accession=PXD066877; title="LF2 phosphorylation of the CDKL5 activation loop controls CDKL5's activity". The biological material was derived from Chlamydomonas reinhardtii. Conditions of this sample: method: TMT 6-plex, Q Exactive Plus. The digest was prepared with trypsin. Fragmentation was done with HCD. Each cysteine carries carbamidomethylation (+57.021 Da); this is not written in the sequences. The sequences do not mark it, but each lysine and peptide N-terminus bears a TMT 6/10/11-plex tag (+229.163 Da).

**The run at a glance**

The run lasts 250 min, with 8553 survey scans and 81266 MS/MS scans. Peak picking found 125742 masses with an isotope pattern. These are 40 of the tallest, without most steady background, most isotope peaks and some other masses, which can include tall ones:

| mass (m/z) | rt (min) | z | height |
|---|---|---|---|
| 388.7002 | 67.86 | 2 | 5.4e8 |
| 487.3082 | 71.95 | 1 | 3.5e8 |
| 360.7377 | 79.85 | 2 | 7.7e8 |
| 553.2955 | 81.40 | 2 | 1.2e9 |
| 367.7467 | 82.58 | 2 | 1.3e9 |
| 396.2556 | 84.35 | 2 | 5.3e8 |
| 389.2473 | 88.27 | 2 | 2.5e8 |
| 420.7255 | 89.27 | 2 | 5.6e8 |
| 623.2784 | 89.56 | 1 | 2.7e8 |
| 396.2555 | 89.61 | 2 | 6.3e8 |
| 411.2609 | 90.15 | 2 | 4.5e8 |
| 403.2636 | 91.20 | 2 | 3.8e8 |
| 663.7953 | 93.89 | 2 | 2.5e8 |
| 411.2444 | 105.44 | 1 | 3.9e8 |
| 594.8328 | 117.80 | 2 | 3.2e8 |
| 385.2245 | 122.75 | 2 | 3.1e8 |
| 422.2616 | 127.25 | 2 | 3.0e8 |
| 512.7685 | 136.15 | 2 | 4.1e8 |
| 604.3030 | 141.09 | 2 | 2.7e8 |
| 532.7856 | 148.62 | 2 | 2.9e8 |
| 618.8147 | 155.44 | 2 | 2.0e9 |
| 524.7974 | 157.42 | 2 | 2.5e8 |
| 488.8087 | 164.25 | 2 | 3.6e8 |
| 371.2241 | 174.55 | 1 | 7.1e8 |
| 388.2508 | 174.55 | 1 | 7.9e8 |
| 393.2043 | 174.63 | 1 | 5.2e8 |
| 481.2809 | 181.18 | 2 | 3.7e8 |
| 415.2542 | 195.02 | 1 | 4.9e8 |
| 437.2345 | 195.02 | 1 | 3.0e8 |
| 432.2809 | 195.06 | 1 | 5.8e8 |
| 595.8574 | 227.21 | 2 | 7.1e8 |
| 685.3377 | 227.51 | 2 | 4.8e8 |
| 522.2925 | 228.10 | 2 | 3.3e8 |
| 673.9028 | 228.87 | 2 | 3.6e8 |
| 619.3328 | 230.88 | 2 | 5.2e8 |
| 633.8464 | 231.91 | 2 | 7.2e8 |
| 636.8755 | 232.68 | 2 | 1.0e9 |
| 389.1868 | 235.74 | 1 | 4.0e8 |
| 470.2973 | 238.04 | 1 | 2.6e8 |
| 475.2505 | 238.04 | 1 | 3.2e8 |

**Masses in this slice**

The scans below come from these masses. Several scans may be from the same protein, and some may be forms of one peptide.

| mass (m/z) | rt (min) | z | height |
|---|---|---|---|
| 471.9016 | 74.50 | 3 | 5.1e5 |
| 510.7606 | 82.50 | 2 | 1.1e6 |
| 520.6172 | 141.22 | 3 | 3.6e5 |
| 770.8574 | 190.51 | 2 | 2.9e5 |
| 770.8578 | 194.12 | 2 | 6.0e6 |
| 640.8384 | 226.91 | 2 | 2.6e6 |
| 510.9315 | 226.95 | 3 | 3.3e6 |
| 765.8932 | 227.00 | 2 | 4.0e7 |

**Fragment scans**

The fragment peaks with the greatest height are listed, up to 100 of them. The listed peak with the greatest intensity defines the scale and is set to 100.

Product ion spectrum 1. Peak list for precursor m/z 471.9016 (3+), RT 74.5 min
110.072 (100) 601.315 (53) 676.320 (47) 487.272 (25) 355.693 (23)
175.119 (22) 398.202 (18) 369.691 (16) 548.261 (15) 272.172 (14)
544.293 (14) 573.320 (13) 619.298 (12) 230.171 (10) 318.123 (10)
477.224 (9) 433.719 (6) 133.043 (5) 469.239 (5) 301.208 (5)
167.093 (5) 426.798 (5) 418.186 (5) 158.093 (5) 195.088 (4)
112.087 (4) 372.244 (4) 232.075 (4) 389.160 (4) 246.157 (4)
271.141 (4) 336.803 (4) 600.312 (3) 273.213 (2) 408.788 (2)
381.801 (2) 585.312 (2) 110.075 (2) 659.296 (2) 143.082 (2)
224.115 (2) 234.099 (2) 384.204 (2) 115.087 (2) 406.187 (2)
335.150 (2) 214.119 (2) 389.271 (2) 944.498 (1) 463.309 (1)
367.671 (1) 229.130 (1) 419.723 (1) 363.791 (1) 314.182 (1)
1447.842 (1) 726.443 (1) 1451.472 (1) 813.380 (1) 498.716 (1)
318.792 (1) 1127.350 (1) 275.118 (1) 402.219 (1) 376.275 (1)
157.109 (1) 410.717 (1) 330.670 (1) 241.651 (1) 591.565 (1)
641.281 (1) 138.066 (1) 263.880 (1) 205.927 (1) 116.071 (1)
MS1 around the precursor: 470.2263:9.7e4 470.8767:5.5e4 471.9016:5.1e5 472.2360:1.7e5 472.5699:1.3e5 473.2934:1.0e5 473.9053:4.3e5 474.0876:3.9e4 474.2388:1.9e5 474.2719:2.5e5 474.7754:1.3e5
Putative IDs:
1) AADGGHGAAAACR: confident
Source protein: Carbohydrate kinase PfkB domain-containing protein (CHLRE_07g331800v5, A0A2K3DJZ6)
Peak identities:
imm(H): 110.07
imm(R-NH3): 112.09
int AA-CO: 115.09
imm(C(cam)): 133.04
int AA: 143.08
y1-H2O: 157.11
y1-NH3: 158.09
int GH-CO: 167.09
y1: 175.12
int GH: 195.09
int AAA: 214.12
whole tag: 230.17
int AC: 232.08
int GAAA: 271.14
a1: 273.21
b1: 301.21
y2-NH3: 318.12
y2: 335.15
b6++: 369.69
b2: 372.24
y3-NH3: 389.16
b7++: 398.20
y3: 406.19
b8++: 433.72
b9++: 469.24
y4: 477.22
b3: 487.27
b4: 544.29
y5: 548.26
a5: 573.32
b5: 601.32
y6: 619.30
y7-NH3: 659.30
y7: 676.32
y8: 813.38

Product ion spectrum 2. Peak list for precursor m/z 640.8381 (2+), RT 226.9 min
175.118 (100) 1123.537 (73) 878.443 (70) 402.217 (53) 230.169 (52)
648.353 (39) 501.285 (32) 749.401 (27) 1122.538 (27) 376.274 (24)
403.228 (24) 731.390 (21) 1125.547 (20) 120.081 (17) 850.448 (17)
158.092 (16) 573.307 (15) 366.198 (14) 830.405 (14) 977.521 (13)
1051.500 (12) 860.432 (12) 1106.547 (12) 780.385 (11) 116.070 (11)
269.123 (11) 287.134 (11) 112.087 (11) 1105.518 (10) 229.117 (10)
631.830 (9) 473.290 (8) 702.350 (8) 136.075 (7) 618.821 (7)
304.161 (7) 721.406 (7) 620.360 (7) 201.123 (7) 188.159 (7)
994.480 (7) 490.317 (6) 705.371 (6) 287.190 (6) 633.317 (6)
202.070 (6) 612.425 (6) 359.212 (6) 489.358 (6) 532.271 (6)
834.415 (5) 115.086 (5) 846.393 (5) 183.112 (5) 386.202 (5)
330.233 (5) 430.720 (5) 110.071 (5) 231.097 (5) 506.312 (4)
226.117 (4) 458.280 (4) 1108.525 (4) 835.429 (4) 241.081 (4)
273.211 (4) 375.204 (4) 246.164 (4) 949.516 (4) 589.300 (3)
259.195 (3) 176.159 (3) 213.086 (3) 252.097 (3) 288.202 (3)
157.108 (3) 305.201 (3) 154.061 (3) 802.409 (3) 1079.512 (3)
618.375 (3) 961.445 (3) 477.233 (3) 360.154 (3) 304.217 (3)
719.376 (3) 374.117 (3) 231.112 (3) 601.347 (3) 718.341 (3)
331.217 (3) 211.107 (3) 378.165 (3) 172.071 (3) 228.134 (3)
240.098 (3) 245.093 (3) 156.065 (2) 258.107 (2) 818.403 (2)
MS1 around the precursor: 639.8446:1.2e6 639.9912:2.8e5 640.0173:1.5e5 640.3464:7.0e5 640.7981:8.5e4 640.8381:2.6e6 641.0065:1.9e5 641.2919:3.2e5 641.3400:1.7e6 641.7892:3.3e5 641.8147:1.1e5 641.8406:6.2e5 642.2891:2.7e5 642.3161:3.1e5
Putative IDs:
1) GDVFTEVER: confident
Source protein: Aurora kinase (CHLRE_12g529550v5, Q9LLJ1)
Peak identities:
imm(R-NH3): 112.09
imm(F): 120.08
y1-H2O: 157.11
y1-NH3: 158.09
y1: 175.12
int EV-CO: 201.12
int EV-H2O: 211.11
int TE-H2O: 213.09
int EV: 229.12
whole tag: 230.17
int TE: 231.10
a1: 259.20
y2-NH3: 287.13
b1: 287.19
y2: 304.16
int FTE-H2O: 360.15
int FTE: 378.17
y3-NH3: 386.20
b2: 402.22
y3: 403.23
a3: 473.29
int VFTE: 477.23
b3: 501.29
y4: 532.27
a4: 620.36
precursor-H2O++: 631.83
y5: 633.32
b4: 648.35
a5: 721.41
b5-H2O: 731.39
b5: 749.40
y6: 780.39
a6: 850.45
b6-H2O: 860.43
b6: 878.44
y8: 994.48
b8: 1106.55

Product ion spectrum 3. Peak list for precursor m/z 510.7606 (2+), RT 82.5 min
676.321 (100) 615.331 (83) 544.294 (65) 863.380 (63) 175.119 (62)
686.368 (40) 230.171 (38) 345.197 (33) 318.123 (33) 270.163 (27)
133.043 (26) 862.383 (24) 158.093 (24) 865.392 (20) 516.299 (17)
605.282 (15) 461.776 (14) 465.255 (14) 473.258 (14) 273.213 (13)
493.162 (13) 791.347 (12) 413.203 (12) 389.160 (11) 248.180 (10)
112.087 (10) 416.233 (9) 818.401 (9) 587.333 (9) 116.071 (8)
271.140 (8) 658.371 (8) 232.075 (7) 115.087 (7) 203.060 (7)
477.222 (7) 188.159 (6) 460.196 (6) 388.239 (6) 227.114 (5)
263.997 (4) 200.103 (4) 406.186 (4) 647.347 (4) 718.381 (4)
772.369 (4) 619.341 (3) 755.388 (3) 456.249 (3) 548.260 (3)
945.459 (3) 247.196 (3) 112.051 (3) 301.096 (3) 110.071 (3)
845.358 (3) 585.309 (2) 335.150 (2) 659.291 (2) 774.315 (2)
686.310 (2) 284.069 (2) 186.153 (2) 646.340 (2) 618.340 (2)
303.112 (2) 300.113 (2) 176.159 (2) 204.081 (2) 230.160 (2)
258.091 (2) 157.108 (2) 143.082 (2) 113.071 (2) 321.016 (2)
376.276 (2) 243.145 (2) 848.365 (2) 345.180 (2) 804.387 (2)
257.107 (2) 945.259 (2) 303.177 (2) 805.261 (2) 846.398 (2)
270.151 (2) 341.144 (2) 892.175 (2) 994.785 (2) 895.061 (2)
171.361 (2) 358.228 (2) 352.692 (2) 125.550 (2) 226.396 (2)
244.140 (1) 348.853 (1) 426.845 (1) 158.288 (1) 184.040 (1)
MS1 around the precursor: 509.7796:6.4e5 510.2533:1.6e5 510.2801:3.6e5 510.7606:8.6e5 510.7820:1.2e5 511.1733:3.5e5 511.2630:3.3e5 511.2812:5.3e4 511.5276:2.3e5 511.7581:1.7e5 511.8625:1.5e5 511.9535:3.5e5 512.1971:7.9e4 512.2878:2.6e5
Putative IDs:
1) DAGAAACR: confident
Source protein: Aurora kinase (CHLRE_12g529550v5, Q9LLJ1)
Peak identities:
imm(R-NH3): 112.09
int AA-CO: 115.09
imm(C(cam)): 133.04
int AA: 143.08
y1-H2O: 157.11
y1-NH3: 158.09
y1: 175.12
int AGA: 200.10
int AC-CO: 204.08
whole tag: 230.17
int AC: 232.08
int AGAA: 271.14
int AAC: 303.11
y2-NH3: 318.12
y2: 335.15
b1: 345.20
a2: 388.24
y3-NH3: 389.16
y3: 406.19
b2: 416.23
y4-NH3: 460.20
b3: 473.26
y4: 477.22
a4: 516.30
b4: 544.29
y5: 548.26
a5: 587.33
y6: 605.28
b5: 615.33
a6: 658.37
y7-NH3: 659.29
y7: 676.32
b6: 686.37
a7: 818.40
b7: 846.40

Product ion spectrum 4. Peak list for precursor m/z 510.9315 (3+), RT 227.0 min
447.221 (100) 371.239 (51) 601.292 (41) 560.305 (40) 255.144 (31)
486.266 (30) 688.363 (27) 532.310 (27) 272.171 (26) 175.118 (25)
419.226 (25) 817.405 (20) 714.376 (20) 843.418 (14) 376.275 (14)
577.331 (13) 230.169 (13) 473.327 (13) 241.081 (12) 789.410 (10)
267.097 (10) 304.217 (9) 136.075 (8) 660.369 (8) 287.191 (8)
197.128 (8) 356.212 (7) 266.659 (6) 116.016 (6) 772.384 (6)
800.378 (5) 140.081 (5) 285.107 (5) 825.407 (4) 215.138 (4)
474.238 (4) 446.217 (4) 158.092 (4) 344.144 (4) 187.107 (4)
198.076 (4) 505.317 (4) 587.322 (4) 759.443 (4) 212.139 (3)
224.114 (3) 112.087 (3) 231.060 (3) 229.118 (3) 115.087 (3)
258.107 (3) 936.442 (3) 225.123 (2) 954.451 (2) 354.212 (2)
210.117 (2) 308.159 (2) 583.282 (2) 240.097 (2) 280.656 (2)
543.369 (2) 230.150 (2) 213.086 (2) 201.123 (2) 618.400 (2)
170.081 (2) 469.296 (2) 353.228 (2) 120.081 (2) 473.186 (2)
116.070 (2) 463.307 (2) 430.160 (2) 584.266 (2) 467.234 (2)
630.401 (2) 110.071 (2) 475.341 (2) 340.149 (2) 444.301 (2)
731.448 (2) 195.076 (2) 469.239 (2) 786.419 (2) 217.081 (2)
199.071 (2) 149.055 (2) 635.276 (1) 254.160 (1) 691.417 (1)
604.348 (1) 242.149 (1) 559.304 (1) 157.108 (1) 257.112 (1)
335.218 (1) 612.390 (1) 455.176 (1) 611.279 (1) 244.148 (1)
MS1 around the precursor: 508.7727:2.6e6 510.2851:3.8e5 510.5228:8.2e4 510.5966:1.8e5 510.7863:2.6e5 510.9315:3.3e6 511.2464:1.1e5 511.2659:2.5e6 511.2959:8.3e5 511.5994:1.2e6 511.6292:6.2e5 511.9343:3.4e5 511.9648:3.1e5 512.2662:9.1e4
Putative IDs:
1) GCLQEIDDVPR: confident
Source protein: Intraflagellar transport protein component IFT52 (Q944U2)
Peak identities:
imm(R-NH3): 112.09
y1-H2O: 157.11
y1-NH3: 158.09
y1: 175.12
int VP: 197.13
int ID-CO: 201.12
int ID: 229.12
whole tag: 230.17
int DD: 231.06
int QE-H2O: 240.10
int LQ: 242.15
y2-H2O: 254.16
y2-NH3: 255.14
int QE: 258.11
y2: 272.17
b1: 287.19
int IDD: 344.14
y3-H2O: 353.23
y3-NH3: 354.21
y3: 371.24
a2: 419.23
b2: 447.22
y4-NH3: 469.24
int EIDD: 473.19
y4: 486.27
a3: 532.31
b3: 560.31
y5-H2O: 583.28
y5-NH3: 584.27
y5: 601.29
a4: 660.37
b4: 688.36
y6: 714.38
a5: 789.41
b5-NH3: 800.38
b5: 817.41
y7-H2O: 825.41
y7: 843.42
y8-NH3: 954.45

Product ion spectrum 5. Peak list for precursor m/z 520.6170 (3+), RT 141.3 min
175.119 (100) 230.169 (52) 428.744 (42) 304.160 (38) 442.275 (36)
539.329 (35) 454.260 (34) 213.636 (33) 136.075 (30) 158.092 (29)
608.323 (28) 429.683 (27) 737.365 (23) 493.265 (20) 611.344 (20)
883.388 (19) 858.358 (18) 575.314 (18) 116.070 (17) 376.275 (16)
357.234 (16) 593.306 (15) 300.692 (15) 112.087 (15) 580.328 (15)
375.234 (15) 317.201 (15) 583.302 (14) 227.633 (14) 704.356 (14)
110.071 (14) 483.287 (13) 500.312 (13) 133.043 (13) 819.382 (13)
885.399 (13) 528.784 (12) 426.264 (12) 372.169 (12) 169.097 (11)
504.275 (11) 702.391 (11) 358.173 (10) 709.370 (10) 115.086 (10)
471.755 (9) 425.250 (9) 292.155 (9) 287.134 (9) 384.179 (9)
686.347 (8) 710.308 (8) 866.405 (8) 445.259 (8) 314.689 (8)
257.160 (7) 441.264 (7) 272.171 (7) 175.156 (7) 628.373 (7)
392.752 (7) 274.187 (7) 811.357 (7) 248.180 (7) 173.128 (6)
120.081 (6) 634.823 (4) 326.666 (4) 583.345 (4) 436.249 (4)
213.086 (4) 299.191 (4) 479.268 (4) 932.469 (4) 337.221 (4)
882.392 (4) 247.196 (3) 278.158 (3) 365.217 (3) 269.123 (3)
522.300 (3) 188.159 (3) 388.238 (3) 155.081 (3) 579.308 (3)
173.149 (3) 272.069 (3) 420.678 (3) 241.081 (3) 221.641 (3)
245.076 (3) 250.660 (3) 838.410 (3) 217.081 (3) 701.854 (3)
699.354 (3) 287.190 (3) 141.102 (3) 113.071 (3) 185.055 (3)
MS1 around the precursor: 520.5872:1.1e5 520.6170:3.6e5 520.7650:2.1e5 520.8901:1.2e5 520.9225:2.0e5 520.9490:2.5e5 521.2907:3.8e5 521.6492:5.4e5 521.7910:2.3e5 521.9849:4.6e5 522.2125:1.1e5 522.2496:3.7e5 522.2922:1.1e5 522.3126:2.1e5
Putative IDs:
1) RGGQLDEAETVR: confident
Source protein: Aurora kinase (CHLRE_12g529550v5, Q9LLJ1)
Peak identities:
imm(R-NH3): 112.09
y1-NH3: 158.09
y1: 175.12
b2-NH3++: 213.64
whole tag: 230.17
b3++: 250.66
y2-NH3: 257.16
y2: 274.19
b4++: 314.69
y3: 375.23
b2-NH3: 426.26
b6++: 428.74
b3-NH3: 483.29
b7++: 493.27
b3: 500.31
y4: 504.28
b8++: 528.78
y5: 575.31
b9++: 593.31
b4-NH3: 611.34
b4: 628.37
b10-H2O++: 634.82
y6-H2O: 686.35
y6: 704.36
y7: 819.38
y8: 932.47

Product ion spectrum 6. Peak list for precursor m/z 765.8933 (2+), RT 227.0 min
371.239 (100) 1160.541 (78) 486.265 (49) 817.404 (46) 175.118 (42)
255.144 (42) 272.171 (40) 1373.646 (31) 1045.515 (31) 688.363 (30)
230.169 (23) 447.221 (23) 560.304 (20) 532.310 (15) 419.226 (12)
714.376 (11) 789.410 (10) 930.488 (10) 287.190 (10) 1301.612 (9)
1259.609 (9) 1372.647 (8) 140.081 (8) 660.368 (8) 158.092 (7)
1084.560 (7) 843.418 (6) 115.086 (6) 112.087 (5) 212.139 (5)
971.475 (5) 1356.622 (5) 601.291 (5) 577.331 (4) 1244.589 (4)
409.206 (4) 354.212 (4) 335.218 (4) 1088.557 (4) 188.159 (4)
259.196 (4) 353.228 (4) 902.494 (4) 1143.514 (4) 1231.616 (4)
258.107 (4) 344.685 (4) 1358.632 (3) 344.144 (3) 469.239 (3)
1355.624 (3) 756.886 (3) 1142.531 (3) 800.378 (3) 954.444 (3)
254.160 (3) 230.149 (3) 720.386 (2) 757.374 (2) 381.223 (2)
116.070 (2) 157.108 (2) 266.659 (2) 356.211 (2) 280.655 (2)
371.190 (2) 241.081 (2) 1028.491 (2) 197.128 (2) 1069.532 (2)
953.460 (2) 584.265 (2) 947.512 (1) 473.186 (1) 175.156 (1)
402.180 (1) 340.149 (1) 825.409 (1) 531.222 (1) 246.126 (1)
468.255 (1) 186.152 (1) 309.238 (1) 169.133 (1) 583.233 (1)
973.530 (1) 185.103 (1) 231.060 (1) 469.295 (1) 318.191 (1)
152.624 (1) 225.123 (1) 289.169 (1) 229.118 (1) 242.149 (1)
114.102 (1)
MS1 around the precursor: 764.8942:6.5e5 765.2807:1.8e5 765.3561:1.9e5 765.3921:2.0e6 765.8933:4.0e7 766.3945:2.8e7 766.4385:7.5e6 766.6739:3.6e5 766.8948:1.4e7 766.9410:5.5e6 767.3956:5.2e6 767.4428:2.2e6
The same neutral mass as scan 4, in a different charge state and at about the same time. Shared peaks include that scan's b5, y1, y2, y3, y4, y5, y6 and y7.
Putative IDs:
1) GCLQEIDDVPR: confident
Source protein: Intraflagellar transport protein component IFT52 (Q944U2)
Peak identities:
imm(R-NH3): 112.09
y1-H2O: 157.11
y1-NH3: 158.09
int VP-CO: 169.13
y1: 175.12
int VP: 197.13
int ID: 229.12
whole tag: 230.17
int DD: 231.06
int LQ: 242.15
y2-H2O: 254.16
y2-NH3: 255.14
int QE: 258.11
a1: 259.20
y2: 272.17
b1: 287.19
int IDD: 344.14
y3-H2O: 353.23
y3-NH3: 354.21
int LQE: 371.19
y3: 371.24
int CLQ: 402.18
a2: 419.23
b2: 447.22
y4-H2O: 468.26
y4-NH3: 469.24
int EIDD: 473.19
y4: 486.27
int CLQE: 531.22
a3: 532.31
b3: 560.30
y5-NH3: 584.27
y5: 601.29
a4: 660.37
b4: 688.36
y6: 714.38
precursor-H2O++: 756.89
precursor-NH3++: 757.37
a5: 789.41
b5-NH3: 800.38
b5: 817.40
y7-H2O: 825.41
y7: 843.42
a6: 902.49
b6: 930.49
y8-H2O: 953.46
y8-NH3: 954.44
y8: 971.48
b7-NH3: 1028.49
b7: 1045.52
y9: 1084.56
b8-H2O: 1142.53
b8-NH3: 1143.51
b8: 1160.54
a9: 1231.62
y10: 1244.59
b9: 1259.61

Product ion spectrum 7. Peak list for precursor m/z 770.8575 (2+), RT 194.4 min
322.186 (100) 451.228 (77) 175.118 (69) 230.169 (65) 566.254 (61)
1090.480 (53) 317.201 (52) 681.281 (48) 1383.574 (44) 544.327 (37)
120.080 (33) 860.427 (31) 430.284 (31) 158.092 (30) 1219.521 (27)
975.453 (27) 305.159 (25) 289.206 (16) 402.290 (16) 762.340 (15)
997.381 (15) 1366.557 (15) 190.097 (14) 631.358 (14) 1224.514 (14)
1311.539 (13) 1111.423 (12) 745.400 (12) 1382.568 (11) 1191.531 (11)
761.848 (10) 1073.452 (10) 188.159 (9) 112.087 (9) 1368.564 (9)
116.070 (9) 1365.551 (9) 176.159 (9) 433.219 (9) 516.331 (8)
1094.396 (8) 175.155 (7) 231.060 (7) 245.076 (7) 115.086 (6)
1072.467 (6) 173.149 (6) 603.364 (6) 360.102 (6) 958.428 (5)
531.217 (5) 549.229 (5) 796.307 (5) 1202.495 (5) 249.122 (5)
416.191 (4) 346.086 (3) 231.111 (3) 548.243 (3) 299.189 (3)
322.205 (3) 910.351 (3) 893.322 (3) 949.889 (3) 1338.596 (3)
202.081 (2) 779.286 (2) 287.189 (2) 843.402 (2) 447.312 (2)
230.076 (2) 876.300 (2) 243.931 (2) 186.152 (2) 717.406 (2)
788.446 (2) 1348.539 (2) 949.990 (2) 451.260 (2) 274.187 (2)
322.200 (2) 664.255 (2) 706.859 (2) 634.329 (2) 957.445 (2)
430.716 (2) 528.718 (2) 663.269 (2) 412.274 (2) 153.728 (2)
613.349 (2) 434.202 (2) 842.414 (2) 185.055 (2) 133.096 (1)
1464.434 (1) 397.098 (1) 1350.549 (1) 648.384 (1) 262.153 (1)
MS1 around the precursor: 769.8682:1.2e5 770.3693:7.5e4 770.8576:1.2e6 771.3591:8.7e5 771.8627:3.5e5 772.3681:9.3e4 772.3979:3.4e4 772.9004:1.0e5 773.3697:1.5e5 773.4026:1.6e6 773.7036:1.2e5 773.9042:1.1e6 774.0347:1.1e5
Putative IDs:
1) SLNSNDDDEFR: confident
Source protein: Intraflagellar transport protein component IFT52 (Q944U2)
Peak identities:
imm(R-NH3): 112.09
imm(F): 120.08
y1-NH3: 158.09
y1: 175.12
int NS: 202.08
int ND: 230.08
whole tag: 230.17
int DD: 231.06
int DE: 245.08
a1: 289.21
y2-NH3: 305.16
b1: 317.20
y2: 322.19
int DDD: 346.09
int DDE: 360.10
a2: 402.29
b2-H2O: 412.27
b2: 430.28
y3-H2O: 433.22
y3-NH3: 434.20
y3: 451.23
a3: 516.33
b3: 544.33
y4-H2O: 548.24
y4-NH3: 549.23
y4: 566.25
a4: 603.36
b4-H2O: 613.35
b4: 631.36
y5-H2O: 663.27
y5-NH3: 664.26
y5: 681.28
a5: 717.41
b5: 745.40
precursor-H2O++: 761.85
precursor-NH3++: 762.34
y6-NH3: 779.29
y6: 796.31
b6-H2O: 842.41
b6-NH3: 843.40
b6: 860.43
y7-NH3: 893.32
y7: 910.35
b7-H2O: 957.45
b7-NH3: 958.43
b7: 975.45
y8: 997.38
b8-H2O: 1072.47
b8-NH3: 1073.45
b8: 1090.48
y9-NH3: 1094.40
y9: 1111.42
a9: 1191.53
b9-NH3: 1202.50
b9: 1219.52
y10: 1224.51

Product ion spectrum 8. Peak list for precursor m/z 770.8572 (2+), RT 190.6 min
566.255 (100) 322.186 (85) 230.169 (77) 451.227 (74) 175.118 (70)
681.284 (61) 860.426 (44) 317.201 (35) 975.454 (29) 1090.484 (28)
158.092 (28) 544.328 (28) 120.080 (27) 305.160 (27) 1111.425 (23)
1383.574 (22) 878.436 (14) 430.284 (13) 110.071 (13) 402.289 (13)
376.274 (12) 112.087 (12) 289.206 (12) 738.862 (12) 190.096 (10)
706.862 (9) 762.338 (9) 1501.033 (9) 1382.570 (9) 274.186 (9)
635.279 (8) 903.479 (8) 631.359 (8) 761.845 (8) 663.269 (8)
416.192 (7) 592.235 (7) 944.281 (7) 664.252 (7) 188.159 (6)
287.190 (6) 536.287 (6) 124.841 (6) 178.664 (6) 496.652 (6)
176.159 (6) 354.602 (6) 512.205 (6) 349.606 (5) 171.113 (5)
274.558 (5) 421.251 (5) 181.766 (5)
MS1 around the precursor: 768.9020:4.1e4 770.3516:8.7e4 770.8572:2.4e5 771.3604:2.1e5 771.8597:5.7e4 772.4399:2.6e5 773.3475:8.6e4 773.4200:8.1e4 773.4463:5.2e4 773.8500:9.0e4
The same precursor as scan 7, but 4 min earlier. Shared peaks include scan 7's b7, b8, y1, y2, y3, y4, y5 and y9.
Putative IDs:
1) SLNSNDDDEFR: confident
Source protein: Intraflagellar transport protein component IFT52 (Q944U2)
Peak identities:
imm(R-NH3): 112.09
imm(F): 120.08
y1-NH3: 158.09
y1: 175.12
whole tag: 230.17
a1: 289.21
y2-NH3: 305.16
b1: 317.20
y2: 322.19
a2: 402.29
b2: 430.28
y3: 451.23
b3: 544.33
y4: 566.26
b4: 631.36
y5-H2O: 663.27
y5-NH3: 664.25
y5: 681.28
precursor-H2O++: 761.85
precursor-NH3++: 762.34
b6: 860.43
b7: 975.45
b8: 1090.48
y9: 1111.43

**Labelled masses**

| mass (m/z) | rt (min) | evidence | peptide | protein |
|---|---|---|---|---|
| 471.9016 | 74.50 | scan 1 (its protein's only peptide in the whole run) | AADGGHGAAAACR | Carbohydrate kinase PfkB domain-containing protein (A0A2K3DJZ6) (rests on one peptide) |
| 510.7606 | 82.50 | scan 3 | DAGAAACR | Aurora kinase (Q9LLJ1) |
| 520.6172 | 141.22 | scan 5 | RGGQLDEAETVR | Aurora kinase (Q9LLJ1) |
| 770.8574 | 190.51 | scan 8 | SLNSNDDDEFR | Intraflagellar transport protein component IFT52 (Q944U2) |
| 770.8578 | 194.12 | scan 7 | SLNSNDDDEFR | Intraflagellar transport protein component IFT52 (Q944U2) |
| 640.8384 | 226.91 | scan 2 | GDVFTEVER | Aurora kinase (Q9LLJ1) |
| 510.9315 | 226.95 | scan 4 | GCLQEIDDVPR | Intraflagellar transport protein component IFT52 (Q944U2) |
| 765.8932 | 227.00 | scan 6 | GCLQEIDDVPR | Intraflagellar transport protein component IFT52 (Q944U2) |

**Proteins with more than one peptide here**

- Scans 2, 3 and 5: 3 peptides of Aurora kinase (CHLRE_12g529550v5, Q9LLJ1). These scans cover residues 7-14 and 119-139 of its 769 residues.
- Scans 4, 6, 7 and 8: 2 peptides of Intraflagellar transport protein component IFT52 (Q944U2). These scans cover residues 150-160 and 284-294 of its 454 residues.